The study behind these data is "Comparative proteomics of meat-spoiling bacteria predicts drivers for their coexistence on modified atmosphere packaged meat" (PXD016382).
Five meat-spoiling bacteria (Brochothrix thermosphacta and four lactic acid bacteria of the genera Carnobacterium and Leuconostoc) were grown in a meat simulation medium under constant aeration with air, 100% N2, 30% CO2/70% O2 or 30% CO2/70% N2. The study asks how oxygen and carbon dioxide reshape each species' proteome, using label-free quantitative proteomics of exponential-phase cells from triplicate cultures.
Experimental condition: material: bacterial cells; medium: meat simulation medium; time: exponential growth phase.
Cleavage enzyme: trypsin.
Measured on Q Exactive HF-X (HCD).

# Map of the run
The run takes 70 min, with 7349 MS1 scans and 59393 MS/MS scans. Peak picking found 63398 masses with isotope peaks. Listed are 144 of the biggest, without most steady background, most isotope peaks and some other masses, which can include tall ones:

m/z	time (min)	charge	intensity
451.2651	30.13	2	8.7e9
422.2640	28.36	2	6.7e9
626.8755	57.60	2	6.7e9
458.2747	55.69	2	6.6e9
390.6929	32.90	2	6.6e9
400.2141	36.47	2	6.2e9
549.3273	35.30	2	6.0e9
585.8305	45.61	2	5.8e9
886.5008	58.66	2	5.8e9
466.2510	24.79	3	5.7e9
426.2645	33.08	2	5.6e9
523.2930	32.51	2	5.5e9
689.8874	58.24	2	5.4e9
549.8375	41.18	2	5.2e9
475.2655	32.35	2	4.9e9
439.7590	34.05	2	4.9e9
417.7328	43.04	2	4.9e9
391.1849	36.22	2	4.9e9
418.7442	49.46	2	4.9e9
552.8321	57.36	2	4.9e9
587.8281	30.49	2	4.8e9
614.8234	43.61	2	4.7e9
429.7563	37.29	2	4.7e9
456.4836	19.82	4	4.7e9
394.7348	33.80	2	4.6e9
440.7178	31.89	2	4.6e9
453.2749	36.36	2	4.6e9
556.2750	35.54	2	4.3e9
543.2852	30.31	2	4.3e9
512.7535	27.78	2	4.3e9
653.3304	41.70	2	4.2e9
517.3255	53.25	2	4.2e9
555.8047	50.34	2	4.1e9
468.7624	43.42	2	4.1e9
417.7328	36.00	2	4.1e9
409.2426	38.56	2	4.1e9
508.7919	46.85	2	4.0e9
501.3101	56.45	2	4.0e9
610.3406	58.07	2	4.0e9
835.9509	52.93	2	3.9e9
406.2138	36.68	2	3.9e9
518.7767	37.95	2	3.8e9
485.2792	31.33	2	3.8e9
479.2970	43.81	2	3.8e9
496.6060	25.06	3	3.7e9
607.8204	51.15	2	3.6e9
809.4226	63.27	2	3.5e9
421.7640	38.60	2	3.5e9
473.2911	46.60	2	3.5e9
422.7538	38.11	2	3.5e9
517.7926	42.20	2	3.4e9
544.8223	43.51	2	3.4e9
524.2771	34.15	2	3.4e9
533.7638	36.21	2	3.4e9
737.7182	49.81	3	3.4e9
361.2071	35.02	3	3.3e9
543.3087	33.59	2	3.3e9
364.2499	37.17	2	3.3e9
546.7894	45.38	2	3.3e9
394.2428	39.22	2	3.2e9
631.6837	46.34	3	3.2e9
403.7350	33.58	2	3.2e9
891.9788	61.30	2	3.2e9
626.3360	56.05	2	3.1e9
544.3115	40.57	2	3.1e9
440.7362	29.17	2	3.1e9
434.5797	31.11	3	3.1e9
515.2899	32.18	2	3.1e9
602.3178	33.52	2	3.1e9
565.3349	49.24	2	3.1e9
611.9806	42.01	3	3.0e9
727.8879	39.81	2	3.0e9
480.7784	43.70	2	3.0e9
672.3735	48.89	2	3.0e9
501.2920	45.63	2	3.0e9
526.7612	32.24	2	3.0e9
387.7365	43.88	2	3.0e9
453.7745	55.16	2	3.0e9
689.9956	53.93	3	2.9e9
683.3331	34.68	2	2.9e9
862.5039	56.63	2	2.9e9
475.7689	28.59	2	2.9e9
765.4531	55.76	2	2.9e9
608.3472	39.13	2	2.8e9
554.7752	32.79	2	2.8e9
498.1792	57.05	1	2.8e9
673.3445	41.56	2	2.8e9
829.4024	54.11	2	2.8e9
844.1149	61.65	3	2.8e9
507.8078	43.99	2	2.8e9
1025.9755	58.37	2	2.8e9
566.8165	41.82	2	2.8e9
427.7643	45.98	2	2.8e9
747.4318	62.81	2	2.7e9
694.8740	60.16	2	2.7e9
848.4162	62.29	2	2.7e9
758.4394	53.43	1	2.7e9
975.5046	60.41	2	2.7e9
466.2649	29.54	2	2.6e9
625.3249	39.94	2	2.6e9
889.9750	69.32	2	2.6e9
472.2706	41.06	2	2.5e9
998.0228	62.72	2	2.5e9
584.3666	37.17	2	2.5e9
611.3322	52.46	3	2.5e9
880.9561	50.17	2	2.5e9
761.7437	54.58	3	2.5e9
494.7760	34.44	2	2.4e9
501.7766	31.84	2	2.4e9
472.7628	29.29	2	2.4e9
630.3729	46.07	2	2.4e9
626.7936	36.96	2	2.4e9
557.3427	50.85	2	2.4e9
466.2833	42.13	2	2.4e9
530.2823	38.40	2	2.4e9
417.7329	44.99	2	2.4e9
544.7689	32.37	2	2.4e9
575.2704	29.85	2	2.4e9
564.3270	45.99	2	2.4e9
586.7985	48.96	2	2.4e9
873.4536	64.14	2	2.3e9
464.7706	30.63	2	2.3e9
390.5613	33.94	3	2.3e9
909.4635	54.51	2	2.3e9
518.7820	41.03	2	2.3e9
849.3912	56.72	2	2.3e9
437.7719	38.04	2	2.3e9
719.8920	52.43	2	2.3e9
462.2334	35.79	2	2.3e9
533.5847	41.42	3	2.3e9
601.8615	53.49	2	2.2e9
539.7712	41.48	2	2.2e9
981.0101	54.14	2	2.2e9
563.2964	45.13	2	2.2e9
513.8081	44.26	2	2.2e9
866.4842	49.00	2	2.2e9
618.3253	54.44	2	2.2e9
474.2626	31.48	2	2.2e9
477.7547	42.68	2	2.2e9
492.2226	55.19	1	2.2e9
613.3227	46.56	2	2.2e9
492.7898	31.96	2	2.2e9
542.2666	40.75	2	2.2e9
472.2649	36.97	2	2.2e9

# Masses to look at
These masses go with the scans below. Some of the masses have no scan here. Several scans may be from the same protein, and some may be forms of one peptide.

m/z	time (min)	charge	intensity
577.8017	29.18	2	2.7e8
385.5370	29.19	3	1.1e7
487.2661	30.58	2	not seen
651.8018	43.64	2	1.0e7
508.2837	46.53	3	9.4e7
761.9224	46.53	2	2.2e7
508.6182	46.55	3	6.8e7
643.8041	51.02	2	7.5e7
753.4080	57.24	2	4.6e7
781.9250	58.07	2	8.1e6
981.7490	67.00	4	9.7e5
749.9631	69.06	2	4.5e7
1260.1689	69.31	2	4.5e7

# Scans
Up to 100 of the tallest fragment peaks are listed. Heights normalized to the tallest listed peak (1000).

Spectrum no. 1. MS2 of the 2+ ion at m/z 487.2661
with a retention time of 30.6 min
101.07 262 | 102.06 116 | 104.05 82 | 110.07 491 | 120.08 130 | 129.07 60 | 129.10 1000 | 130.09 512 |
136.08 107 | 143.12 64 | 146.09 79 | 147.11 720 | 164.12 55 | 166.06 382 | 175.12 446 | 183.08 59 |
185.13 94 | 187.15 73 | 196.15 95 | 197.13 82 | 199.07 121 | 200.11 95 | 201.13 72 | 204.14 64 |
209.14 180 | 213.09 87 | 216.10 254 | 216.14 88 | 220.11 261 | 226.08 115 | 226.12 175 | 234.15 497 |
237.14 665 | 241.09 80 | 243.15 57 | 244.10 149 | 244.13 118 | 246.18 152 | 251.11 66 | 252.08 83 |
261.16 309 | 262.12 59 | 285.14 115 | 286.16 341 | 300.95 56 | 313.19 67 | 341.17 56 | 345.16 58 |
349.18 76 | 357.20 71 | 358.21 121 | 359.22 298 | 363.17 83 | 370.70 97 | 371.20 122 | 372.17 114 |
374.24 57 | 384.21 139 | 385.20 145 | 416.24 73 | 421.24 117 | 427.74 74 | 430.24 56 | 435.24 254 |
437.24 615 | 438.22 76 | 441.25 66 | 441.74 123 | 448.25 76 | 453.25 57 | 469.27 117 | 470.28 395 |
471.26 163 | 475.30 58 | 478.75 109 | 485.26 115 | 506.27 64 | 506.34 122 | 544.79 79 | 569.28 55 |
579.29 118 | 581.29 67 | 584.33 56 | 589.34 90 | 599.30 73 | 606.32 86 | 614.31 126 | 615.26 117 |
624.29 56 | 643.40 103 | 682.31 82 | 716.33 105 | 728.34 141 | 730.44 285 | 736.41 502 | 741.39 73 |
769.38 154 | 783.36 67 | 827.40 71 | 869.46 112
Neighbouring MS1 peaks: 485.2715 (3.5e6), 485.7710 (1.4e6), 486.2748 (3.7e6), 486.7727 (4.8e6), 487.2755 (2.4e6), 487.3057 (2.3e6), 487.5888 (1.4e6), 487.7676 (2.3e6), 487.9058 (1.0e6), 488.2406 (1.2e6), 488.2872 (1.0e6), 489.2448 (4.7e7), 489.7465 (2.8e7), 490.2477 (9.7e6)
Interpretation: NESHFIVK
Reliability: almost certain, 99%
Protein: Aminopeptidase (KIJ12_03465, A0A9Q3SUZ0)
Interpreted peaks:
ion	m/z
y1-H2O	129.10
y1	147.11
y1-NH3	130.09
immonium H	110.07
y6	730.44
a2	216.10
y2	246.18
b2	244.10
b6	728.34
immonium F	120.08
y4	506.34
y7-H2O++	421.24
b5	615.26
immonium E	102.06
b2-H2O	226.08
int(SHFI)	485.26
int(SHF)	372.17
parent-NH3++	478.75
y5	643.40
y7++	430.24

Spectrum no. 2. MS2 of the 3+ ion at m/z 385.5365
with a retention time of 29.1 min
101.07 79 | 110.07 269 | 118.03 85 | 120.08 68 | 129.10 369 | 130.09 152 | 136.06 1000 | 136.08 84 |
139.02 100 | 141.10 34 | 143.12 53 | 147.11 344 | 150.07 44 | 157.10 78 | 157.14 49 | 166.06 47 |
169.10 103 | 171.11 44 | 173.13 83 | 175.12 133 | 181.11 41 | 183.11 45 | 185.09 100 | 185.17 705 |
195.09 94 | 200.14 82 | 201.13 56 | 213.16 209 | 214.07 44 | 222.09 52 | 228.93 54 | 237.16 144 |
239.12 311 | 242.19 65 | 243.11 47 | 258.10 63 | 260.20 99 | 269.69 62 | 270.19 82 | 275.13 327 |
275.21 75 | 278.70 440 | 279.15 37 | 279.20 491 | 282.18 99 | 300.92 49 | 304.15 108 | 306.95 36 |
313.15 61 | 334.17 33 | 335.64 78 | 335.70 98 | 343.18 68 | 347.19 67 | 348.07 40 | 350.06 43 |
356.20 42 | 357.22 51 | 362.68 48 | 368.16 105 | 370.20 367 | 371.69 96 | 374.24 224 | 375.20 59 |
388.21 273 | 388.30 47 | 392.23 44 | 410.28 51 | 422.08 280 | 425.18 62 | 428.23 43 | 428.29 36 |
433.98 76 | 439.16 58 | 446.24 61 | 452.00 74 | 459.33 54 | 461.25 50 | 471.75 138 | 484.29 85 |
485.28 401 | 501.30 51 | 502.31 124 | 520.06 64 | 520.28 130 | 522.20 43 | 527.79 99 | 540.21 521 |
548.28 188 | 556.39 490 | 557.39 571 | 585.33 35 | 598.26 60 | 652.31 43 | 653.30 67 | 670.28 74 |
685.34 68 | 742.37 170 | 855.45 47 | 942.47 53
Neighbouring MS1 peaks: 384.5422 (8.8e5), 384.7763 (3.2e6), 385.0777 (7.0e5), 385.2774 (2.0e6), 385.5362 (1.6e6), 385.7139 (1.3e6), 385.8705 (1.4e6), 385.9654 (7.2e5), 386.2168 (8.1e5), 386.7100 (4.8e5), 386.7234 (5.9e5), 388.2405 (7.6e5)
Interpretation: THEGDLQNLK
Reliability: almost certain, 99%
Protein: Aminopeptidase (KIJ12_03465, A0A9Q3SUZ0)
Interpreted peaks:
ion	m/z
b5	540.21
y4-NH3	485.28
y1-H2O	129.10
y1	147.11
b2	239.12
immonium H	110.07
y3	374.24
y1-NH3	130.09
y4	502.31
b3	368.16
y2	260.20
y4-H2O	484.29
immonium Q	101.07
b6	653.30
y2-H2O	242.19
b4	425.18
int(HEGD)	439.16
y3-NH3	357.22
b5-H2O	522.20
int(LQN)	356.20

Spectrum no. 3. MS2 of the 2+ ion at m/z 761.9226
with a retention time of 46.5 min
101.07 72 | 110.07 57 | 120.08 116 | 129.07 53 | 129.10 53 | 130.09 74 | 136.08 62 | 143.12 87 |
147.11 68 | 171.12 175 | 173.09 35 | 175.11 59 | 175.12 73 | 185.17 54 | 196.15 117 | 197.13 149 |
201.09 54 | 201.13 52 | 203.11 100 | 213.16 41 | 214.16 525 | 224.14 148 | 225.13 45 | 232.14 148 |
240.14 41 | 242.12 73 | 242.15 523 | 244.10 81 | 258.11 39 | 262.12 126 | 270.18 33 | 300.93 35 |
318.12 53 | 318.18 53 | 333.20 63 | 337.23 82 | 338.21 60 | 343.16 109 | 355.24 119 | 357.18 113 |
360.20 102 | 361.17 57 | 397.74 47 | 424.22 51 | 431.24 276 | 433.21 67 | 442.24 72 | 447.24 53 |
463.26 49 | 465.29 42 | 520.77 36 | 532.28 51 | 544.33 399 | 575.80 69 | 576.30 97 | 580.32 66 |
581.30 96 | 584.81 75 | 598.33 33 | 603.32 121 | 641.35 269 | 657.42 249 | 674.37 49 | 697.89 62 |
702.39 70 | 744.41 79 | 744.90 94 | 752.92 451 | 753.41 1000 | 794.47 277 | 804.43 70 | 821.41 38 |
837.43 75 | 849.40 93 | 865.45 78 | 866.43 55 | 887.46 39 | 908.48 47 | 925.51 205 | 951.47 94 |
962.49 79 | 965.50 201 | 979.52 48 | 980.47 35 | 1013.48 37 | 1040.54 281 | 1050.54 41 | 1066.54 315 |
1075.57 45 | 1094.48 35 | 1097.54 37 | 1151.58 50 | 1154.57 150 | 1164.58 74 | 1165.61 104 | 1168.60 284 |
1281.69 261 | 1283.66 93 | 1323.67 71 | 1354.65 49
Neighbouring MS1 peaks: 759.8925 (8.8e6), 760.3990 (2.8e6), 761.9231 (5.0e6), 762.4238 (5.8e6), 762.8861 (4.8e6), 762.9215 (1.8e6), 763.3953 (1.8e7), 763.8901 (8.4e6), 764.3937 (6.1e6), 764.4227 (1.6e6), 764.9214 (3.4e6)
Interpretation: QIIQDMHILAQGR
Reliability: almost certain, 99%
Protein: Aminopeptidase (KIJ12_03465, A0A9Q3SUZ0)
Interpreted peaks:
ion	m/z
parent-NH3++	753.41
a2	214.16
b2	242.15
parent-H2O++	752.92
y5	544.33
y10	1168.60
y9	1040.54
y7	794.47
y4	431.24
y11++	641.35
y11	1281.69
y6	657.42
y8	925.51
b2-H2O	224.14
y2	232.14
b3	355.24
int(IQD)	357.18
y10-NH3++	576.30
b5-NH3	581.30
b7-NH3	849.40
b3-H2O	337.23
int(QD)	244.10
b8-NH3	962.49
y10++	584.81
y1	175.12
a1	101.07
y10-H2O++	575.80
b5-H2O	580.32
y12++	697.89
b3-NH3	338.21
immonium H	110.07
b7	866.43
y10-NH3	1151.58
y8++	463.26
b8	979.52
y7++	397.74
b9-NH3	1075.57
b2-NH3	225.13
b4-H2O	465.29
y9++	520.77
b5	598.33
Probable second peptide in the scan: VAAEGMTYVAVDGNK, 2+, precursor 762.88. Ions: y1 147.11, b2 171.12, y3 318.18, y4 433.21, y5 532.28, y6 603.32, y7 702.39, y8 865.45, y10 1097.54, y11 1154.57, y13 1354.65

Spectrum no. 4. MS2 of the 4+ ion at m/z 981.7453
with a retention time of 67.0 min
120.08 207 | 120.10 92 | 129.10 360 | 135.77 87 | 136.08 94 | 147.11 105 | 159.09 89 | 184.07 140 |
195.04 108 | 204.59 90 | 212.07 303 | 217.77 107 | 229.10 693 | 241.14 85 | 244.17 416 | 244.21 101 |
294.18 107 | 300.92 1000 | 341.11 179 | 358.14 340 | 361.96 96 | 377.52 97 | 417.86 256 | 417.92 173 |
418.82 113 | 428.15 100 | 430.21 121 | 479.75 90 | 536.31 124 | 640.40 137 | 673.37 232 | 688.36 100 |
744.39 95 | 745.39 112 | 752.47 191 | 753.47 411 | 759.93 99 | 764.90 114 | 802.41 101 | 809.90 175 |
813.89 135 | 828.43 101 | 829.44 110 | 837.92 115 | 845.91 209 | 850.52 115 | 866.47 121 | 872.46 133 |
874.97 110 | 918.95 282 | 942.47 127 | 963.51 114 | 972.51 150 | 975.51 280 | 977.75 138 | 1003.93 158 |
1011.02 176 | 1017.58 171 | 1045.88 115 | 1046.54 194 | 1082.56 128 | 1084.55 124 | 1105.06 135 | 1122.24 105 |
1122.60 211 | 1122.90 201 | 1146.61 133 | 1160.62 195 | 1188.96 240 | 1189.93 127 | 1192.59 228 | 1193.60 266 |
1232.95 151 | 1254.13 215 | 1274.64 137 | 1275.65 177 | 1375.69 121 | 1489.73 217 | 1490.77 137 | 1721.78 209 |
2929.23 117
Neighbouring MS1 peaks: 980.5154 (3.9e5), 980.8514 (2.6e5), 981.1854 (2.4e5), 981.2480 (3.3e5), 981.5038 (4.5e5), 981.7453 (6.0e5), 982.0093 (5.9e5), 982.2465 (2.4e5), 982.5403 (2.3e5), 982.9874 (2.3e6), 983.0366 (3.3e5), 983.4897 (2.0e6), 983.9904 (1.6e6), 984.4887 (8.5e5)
Interpretation: NNESLDDELTRPYIVAAALFAENTEATTQAHELFK isolated at M+2
Reliability: highly likely, 90%
Protein: Aminopeptidase (KIJ12_03465, A0A9Q3SUZ0)
Interpreted peaks:
ion	m/z
b2	229.10
y1-H2O	129.10
b3	358.14
b2-NH3	212.07
y16++	918.95
y17++	975.51
y32+++	1188.96
y5	673.37
y13	1489.73
y21-H2O++	1122.60
immonium F	120.08
y19++	1046.54
b3-NH3	341.11
y11 M+1	1275.65
y18++	1011.02
y14++	809.90
y11	1274.64
y7	872.46
b17-H2O++	942.47
y4	536.31
y12	1375.69
y13++	745.39
y2	294.18
y30+++	1122.24
y1	147.11
b4-NH3	428.15
y12++	688.36
immonium Y	136.08

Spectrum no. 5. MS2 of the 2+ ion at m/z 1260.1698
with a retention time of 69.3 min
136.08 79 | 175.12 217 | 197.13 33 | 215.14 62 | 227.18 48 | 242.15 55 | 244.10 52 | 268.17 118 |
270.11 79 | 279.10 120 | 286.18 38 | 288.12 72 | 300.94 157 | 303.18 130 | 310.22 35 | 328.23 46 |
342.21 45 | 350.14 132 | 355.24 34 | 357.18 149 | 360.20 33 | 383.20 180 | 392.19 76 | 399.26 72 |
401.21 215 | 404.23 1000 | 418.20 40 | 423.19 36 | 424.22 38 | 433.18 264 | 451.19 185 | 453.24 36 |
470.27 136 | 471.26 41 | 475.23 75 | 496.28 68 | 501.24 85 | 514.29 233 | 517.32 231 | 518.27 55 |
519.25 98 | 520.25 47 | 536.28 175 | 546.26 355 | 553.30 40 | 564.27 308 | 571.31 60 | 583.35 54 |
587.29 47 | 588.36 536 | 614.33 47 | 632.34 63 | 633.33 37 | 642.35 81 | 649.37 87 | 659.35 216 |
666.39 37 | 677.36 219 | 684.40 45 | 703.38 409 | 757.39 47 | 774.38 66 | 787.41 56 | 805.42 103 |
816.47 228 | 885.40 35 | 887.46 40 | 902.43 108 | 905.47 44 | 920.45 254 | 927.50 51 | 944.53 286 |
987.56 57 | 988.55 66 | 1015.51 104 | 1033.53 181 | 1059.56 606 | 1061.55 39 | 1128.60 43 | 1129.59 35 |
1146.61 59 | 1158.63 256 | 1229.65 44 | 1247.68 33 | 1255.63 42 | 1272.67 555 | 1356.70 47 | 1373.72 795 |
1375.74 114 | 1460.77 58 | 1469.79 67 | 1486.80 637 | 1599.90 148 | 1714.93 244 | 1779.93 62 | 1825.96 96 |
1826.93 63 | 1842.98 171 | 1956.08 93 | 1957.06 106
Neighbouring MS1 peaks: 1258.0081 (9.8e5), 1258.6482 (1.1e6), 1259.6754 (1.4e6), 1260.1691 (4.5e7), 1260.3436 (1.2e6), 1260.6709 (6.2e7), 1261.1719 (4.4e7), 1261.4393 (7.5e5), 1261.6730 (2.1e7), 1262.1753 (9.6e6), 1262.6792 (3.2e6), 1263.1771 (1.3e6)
Interpretation: YDATLLQDILTNVDQLDAITQR
Reliability: almost certain, 99%
Protein: Aminopeptidase (KIJ12_03465, A0A9Q3SUZ0)
Interpreted peaks:
ion	m/z
y3	404.23
y12	1373.72
y13	1486.80
y9	1059.56
y11	1272.67
y5	588.36
y6	703.38
b5-H2O	546.26
b5	564.27
y8	944.53
b4-H2O	433.18
y10	1158.63
b8	920.45
y15	1714.93
y4	517.32
y7	816.47
b6	677.36
y1	175.12
b6-H2O	659.35
int(DATL)	401.21
b4	451.19
b9	1033.53
a5	536.28
y16	1842.98
int(LQD)	357.18
y14	1599.90
int(LLQD)	470.27
b3	350.14
y2	303.18
b2	279.10
int(ATL-H2O)	268.17
b8-H2O	902.43
b9-H2O	1015.51
b7	805.42
y16-NH3	1825.96
y17	1956.08
a6	649.37
immonium Y	136.08
int(DAT-H2O)	270.11
int(DAT)	288.12
int(ATLL)	399.26
y13-NH3	1469.79
int(TL)	215.14
b10	1146.61
b7-H2O	787.41
int(LQ)	242.15
int(QD)	244.10
y8-NH3	927.50
int(LL)	227.18
y12-NH3	1356.70
int(TLL)	328.23
int(DIL)	342.21
b11-H2O	1229.65
b10-H2O	1128.60
y11-NH3	1255.63
int(ATL)	286.18
a4	423.19
int(TLL-H2O)	310.22
b10-NH3	1129.59
int(LLQ)	355.24
int(TL-H2O)	197.13
b11	1247.68

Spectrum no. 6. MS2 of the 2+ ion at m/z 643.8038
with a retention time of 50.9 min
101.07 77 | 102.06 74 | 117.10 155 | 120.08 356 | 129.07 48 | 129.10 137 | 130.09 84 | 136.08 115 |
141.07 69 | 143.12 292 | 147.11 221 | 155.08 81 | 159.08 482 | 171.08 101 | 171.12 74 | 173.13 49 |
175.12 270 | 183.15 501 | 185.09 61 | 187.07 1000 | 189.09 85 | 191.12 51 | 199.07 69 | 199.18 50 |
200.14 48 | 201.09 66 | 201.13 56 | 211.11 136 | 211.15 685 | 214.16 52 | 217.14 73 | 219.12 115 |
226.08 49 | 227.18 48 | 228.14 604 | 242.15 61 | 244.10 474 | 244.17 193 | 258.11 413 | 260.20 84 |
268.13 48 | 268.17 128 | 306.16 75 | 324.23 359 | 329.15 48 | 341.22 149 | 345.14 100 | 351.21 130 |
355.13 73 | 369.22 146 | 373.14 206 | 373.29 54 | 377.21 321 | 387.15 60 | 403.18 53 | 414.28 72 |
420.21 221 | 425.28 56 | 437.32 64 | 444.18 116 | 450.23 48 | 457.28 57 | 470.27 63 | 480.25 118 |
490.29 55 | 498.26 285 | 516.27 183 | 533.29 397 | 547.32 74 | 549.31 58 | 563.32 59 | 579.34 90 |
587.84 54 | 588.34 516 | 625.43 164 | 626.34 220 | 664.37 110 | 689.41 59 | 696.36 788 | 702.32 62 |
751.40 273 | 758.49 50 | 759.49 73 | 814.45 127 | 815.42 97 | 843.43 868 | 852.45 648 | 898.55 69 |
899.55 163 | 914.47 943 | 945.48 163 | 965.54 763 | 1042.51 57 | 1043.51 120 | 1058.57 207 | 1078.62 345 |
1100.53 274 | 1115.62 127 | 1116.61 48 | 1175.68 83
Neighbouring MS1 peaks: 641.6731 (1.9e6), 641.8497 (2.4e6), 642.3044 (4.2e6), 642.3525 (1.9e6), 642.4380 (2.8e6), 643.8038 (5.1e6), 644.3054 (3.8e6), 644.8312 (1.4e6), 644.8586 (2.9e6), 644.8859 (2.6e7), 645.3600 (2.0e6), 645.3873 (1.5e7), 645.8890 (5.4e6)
Interpretation: DAGEAFYLNMR
Reliability: almost certain, 99%
Protein: Aminopeptidase (KIJ12_03465, A0A9Q3SUZ0)
Interpreted peaks:
ion	m/z
b2	187.07
y7	914.47
y6	843.43
y5	696.36
a2	159.08
b3	244.10
int(AGE)	258.11
y4	533.29
immonium F	120.08
y9	1100.53
y1	175.12
y3	420.21
b4	373.14
y8	1043.51
b5	444.18
immonium Y	136.08
a4	345.14
y2	306.16
immonium E	102.06
b4-H2O	355.13
y3-NH3	403.18
b3-H2O	226.08
int(AGEA)	329.15

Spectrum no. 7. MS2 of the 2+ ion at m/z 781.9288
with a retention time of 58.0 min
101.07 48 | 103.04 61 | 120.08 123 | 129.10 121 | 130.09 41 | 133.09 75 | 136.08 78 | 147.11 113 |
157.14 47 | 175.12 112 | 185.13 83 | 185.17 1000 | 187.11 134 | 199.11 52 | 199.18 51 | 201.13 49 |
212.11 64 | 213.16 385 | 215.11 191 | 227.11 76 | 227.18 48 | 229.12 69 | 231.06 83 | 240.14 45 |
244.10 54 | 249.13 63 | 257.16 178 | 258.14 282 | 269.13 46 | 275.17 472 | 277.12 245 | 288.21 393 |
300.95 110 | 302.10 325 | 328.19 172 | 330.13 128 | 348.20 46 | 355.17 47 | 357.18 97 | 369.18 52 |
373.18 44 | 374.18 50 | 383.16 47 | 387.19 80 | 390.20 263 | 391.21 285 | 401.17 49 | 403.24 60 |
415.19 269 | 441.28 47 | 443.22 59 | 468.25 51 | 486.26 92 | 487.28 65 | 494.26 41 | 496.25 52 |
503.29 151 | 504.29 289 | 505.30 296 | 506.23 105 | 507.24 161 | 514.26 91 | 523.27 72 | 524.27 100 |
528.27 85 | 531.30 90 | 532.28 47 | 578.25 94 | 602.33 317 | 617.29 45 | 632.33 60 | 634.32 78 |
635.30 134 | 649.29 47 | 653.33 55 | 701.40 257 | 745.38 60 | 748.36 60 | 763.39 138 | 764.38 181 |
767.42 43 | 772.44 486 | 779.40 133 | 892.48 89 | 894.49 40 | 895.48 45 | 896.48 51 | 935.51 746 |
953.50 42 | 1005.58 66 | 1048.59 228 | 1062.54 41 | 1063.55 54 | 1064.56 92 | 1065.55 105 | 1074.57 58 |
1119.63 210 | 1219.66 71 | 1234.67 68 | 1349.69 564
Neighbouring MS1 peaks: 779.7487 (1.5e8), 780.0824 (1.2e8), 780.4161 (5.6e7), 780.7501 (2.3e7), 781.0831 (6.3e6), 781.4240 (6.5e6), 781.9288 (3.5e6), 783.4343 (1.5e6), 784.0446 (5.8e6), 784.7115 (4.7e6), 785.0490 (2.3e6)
Interpretation: IVN(+0.98)DALYAVAQDLR isolated at M+1
Reliability: highly likely, 90%
Protein: Aminopeptidase (KIJ12_03465, A0A9Q3SUZ0)
Interpreted peaks:
ion	m/z
a2	185.17
y8	935.51
y12	1349.69
y7	772.44
y2	288.21
b2	213.16
int(N(+0.98)DA)	302.10
y5	602.33
int(N(+0.98)DAL)	415.19
y6	701.40
y9	1048.59
y10	1119.63
b3	328.19
int(VN(+0.98)D)	330.13
y1	175.12
int(QDL)	357.18
a5	486.26
b5	514.26
y4	531.30
immonium Y	136.08
y11	1234.67
y3	403.24
b4	443.22
b5-H2O	496.25
int(VN(+0.98)DA)	401.17
immonium Q	101.07
int(ALY)	348.20

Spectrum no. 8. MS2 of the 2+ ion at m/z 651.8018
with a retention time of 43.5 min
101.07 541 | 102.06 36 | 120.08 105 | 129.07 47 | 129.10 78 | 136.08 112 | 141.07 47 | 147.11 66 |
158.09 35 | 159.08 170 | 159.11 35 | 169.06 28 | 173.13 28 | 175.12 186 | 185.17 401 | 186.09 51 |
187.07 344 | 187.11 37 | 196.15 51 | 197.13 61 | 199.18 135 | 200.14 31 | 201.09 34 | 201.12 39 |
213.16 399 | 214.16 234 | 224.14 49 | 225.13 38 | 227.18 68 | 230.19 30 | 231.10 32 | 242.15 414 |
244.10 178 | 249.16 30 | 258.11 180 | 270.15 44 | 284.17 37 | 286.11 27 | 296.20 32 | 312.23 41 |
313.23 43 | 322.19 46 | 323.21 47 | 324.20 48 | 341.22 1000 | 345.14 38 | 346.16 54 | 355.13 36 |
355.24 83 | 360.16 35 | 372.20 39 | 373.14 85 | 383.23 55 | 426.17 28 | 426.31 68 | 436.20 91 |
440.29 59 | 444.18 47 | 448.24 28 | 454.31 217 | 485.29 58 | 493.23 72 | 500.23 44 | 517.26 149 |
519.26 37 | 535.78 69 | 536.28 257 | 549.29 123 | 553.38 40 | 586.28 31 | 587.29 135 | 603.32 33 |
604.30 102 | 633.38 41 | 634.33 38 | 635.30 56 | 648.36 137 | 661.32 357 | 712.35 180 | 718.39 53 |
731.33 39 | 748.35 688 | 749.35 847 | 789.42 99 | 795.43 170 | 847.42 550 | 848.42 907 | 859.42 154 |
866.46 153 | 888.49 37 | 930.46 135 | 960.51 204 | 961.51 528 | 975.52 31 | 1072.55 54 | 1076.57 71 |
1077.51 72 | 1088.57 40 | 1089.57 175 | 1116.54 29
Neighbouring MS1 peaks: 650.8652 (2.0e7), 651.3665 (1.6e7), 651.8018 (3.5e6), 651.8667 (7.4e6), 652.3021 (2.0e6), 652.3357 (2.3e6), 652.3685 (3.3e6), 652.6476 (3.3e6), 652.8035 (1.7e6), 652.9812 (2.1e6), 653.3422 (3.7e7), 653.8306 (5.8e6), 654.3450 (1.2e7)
Against scan 6, the neutral mass is about 16.00 Da heavier. The peaks in common include that scan's b2, b3, b4, b5 and y1. Moved by the same mass: scan 6's y3 to 436.20, y4 to 549.29, y5 to 712.35, y6 to 859.42, y7 to 930.46.
Interpretation: DAGEAFYLNM(+15.99)R
Reliability: highly likely, 90%
Protein: Aminopeptidase (KIJ12_03465, A0A9Q3SUZ0)
Interpreted peaks:
ion	m/z
b2	187.07
y1	175.12
y5	712.35
b3	244.10
y6-CH4SO	795.43
a2	159.08
y6	859.42
y7-CH4SO	866.46
y5-CH4SO	648.36
y7	930.46
y4	549.29
immonium Y	136.08
immonium F	120.08
y3	436.20
b4	373.14
y4-CH4SO	485.29
b5	444.18
y3-CH4SO	372.20
a4	345.14
b4-H2O	355.13
immonium E	102.06
y1-NH3	158.09
b2-H2O	169.06
b5-H2O	426.17
Probable second peptide in the scan: VLQIVSGSPNMR, 2+, precursor 650.87. Ions: b2 213.16, b3 341.22, b4 454.31, y4 517.26, b5 553.38, y5 604.30, y6 661.32, y7 748.35, y8 847.42, y9 960.51, y10 1088.57

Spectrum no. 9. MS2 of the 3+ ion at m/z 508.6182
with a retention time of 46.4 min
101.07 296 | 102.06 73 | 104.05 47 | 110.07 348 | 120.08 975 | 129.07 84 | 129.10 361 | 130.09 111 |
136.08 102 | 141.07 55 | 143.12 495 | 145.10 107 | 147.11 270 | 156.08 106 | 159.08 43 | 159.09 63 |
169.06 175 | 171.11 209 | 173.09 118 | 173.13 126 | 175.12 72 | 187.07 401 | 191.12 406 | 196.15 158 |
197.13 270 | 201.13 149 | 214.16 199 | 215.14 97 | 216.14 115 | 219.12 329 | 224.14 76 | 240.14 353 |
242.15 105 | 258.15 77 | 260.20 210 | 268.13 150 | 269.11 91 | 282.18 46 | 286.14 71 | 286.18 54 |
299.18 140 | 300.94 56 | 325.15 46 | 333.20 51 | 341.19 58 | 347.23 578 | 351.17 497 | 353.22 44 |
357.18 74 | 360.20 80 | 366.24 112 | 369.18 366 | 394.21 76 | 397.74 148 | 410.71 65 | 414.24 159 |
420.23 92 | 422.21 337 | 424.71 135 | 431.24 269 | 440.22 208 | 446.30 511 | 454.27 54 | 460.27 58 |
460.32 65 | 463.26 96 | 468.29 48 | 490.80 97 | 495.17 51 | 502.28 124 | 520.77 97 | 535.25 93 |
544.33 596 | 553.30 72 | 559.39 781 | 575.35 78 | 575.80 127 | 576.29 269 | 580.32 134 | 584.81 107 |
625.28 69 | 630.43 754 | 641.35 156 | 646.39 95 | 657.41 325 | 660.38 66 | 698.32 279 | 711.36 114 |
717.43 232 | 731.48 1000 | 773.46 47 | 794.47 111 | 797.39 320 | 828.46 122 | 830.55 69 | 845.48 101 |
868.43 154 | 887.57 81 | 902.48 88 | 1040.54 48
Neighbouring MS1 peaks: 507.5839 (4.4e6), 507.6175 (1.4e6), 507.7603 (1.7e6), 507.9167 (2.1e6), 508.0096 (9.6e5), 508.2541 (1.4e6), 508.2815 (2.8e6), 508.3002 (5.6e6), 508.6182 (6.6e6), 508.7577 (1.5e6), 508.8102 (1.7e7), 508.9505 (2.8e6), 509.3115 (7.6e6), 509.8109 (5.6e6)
Interpretation: QIIQDMHILAQGR isolated at M+1
Reliability: almost certain, 99%
Protein: Aminopeptidase (KIJ12_03465, A0A9Q3SUZ0)
Interpreted peaks:
ion	m/z
y5	544.33
immonium H	110.07
y6	657.41
a1	101.07
y10-NH3++	576.29
y4	431.24
a2	214.16
y11++	641.35
y7++	397.74
b7-H2O++	424.71
b5-H2O	580.32
y10-H2O++	575.80
parent-H2O+++	502.28
b6-H2O	711.36
y7	794.47
y10++	584.81
b2	242.15
y9++	520.77
y8++	463.26
y3	360.20
b2-H2O	224.14
int(IQD)	357.18
y1	175.12
y9	1040.54
immonium M	104.05

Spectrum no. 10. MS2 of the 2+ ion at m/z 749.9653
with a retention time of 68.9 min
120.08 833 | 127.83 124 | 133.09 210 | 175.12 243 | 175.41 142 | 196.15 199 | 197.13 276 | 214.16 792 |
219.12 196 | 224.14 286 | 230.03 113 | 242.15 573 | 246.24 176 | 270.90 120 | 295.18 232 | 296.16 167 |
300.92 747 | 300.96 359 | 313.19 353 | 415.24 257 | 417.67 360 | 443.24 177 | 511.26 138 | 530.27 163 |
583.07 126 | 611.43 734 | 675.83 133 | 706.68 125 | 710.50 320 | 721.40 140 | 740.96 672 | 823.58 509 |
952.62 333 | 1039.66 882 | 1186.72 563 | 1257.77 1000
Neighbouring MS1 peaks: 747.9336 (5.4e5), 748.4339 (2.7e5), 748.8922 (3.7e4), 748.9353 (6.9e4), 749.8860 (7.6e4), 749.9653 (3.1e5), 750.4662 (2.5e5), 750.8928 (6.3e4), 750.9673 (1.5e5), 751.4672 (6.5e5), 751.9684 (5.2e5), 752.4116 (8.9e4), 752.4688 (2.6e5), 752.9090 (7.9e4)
Interpretation: QIAFSEIVPLLLR
Reliability: almost certain, 99%
Protein: Aminopeptidase (KIJ12_03465, A0A9Q3SUZ0)
Interpreted peaks:
ion	m/z
y11	1257.77
y9	1039.66
immonium F	120.08
a2	214.16
y5	611.43
parent-H2O++	740.96
b2	242.15
y10	1186.72
y7	823.58
b3	313.19
y8	952.62
y6	710.50
b2-H2O	224.14
int(VP)	197.13
y1	175.12
b3-H2O	295.18
int(AF)	219.12
b4-NH3	443.24
b3-NH3	296.16
b5-NH3	530.27

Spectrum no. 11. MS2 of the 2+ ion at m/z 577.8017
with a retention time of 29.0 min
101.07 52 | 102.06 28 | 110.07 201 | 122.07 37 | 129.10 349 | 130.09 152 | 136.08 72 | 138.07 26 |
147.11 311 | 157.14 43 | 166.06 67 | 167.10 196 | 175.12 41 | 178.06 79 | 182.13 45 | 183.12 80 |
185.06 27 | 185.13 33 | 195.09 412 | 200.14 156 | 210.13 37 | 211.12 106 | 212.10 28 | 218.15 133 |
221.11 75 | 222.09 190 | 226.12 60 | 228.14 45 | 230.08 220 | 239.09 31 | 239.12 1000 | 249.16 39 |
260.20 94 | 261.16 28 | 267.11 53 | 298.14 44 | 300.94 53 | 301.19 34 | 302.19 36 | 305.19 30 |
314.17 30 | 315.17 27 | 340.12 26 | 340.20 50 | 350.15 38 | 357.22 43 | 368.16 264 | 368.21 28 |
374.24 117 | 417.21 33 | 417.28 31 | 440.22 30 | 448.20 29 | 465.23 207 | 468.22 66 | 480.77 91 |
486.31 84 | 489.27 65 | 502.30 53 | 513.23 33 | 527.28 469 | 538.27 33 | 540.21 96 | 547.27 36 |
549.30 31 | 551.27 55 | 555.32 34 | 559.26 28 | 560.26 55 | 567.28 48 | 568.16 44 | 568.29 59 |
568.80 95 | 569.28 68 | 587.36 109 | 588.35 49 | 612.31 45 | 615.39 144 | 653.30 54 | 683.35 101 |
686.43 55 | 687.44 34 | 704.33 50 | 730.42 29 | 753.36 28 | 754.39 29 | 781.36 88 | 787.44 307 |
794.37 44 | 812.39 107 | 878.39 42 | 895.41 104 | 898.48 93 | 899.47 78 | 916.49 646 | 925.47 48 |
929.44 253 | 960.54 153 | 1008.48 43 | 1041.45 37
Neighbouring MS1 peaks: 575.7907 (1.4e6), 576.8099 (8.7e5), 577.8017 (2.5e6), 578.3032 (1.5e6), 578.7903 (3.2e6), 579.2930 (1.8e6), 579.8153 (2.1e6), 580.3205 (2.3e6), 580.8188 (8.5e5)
The same neutral mass as scan 2, at another charge and at about the same time. The peaks in common include scan 2's b2, b3, b5, b6, y1, y2, y3 and y4.
Interpretation: THEGDLQNLK
Reliability: almost certain, 99%
Protein: Aminopeptidase (KIJ12_03465, A0A9Q3SUZ0)
Interpreted peaks:
ion	m/z
b2	239.12
y8	916.49
y9++	527.28
y1-H2O	129.10
y1	147.11
y7	787.44
b3	368.16
immonium H	110.07
int(NL-CO)	200.14
y1-NH3	130.09
y5	615.39
y3	374.24
a2	211.12
b8	895.41
b5	540.21
y2	260.20
y8-H2O	898.48
b7	781.36
b2-H2O	221.11
parent-NH3++	569.28
b6	653.30
int(HE)	267.11
y4	502.30
immonium Q	101.07
int(NL)	228.14
y3-NH3	357.22
b9	1008.48
b3-H2O	350.15
y6	730.42
b8++	448.20
immonium E	102.06

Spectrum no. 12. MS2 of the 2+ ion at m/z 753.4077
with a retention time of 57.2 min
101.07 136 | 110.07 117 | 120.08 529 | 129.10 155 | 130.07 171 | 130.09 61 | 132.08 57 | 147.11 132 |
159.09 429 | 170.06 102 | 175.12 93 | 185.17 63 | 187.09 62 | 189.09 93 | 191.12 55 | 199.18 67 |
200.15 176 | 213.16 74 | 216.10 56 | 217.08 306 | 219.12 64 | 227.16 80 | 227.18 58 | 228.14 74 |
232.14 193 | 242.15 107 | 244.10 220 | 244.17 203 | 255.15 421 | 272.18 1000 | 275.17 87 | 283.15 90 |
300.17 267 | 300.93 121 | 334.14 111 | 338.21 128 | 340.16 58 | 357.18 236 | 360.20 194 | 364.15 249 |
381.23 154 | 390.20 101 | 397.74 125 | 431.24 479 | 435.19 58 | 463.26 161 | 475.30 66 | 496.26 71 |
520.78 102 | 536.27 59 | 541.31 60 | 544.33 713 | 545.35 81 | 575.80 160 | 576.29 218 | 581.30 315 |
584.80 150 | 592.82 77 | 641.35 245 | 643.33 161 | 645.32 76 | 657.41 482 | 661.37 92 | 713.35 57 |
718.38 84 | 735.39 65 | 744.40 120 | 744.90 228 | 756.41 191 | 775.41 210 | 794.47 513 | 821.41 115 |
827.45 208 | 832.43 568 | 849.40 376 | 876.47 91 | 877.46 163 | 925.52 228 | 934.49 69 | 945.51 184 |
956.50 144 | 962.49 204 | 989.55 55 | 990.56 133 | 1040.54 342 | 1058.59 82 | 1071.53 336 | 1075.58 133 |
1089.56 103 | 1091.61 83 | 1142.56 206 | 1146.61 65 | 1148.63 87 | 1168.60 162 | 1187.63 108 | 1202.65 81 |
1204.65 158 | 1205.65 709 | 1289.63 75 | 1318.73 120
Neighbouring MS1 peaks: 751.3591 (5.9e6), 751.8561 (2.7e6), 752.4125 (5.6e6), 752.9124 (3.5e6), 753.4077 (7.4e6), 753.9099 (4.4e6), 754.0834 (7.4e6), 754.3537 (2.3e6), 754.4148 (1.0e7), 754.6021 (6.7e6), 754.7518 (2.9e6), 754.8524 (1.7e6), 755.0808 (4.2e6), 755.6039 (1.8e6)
Relative to scan 3, this peptide measures about 17.03 Da lighter. Recurring here: that scan's y7++, y8, y8++, y9, y9++, y10, y10++ and y11++. Moved by the same mass: that scan's b3 to 338.21, b5 to 581.30, b7 to 849.40, b8 to 962.49.
Interpretation: (-17.03)-QIIQDMHILAQGR
Reliability: almost certain, 99%
Protein: Aminopeptidase (KIJ12_03465, A0A9Q3SUZ0)
Interpreted peaks:
ion	m/z
y5	544.33
y7	794.47
y6	657.41
y4	431.24
b7	849.40
y9	1040.54
b5	581.30
y11++	641.35
int(IQD)	357.18
y8	925.52
parent-NH3++	744.90
y10-NH3++	576.29
b8	962.49
y3	360.20
y2	232.14
y10	1168.60
y8++	463.26
y10-H2O++	575.80
y10++	584.80
immonium Q	101.07
b9	1075.58
b3	338.21
y7++	397.74
parent-H2O++	744.40
immonium H	110.07
a7	821.41
y9++	520.78
y1	175.12
a8	934.49
b10	1146.61
Probable second peptide in the scan: QMAAFKPDTVILLGGGSALDAGK, 3+, precursor 754.08. Ions: y1 147.11, y3 275.17, y4 390.20, y8 718.38, y9 775.41, y10 832.43, y11 945.51, y12 1058.59, b10 1089.56

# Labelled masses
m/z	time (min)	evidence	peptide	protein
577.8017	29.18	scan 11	THEGDLQNLK	Aminopeptidase (A0A9Q3SUZ0)
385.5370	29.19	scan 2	THEGDLQNLK	Aminopeptidase (A0A9Q3SUZ0)
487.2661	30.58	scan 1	NESHFIVK	Aminopeptidase (A0A9Q3SUZ0)
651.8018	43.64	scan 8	DAGEAFYLNM(+15.99)R	Aminopeptidase (A0A9Q3SUZ0)
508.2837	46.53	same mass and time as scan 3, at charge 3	QIIQDMHILAQGR	Aminopeptidase (A0A9Q3SUZ0)
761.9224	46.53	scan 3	QIIQDMHILAQGR	Aminopeptidase (A0A9Q3SUZ0)
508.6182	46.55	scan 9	QIIQDMHILAQGR isolated at M+1	Aminopeptidase (A0A9Q3SUZ0)
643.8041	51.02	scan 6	DAGEAFYLNMR	Aminopeptidase (A0A9Q3SUZ0)
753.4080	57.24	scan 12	(-17.03)-QIIQDMHILAQGR	Aminopeptidase (A0A9Q3SUZ0)
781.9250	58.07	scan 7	IVN(+0.98)DALYAVAQDLR isolated at M+1	Aminopeptidase (A0A9Q3SUZ0)
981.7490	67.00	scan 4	NNESLDDELTRPYIVAAALFAENTEATTQAHELFK isolated at M+2	Aminopeptidase (A0A9Q3SUZ0)
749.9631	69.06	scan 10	QIAFSEIVPLLLR	Aminopeptidase (A0A9Q3SUZ0)
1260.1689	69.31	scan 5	YDATLLQDILTNVDQLDAITQR	Aminopeptidase (A0A9Q3SUZ0)

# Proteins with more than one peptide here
- Scans 1, 2, 3, 4, 5, 6, 7, 8, 9, 10, 11 and 12: 8 peptides of Aminopeptidase (KIJ12_03465, A0A9Q3SUZ0). These scans cover residues 503-569, 577-590 and 624-668 of its 843 residues.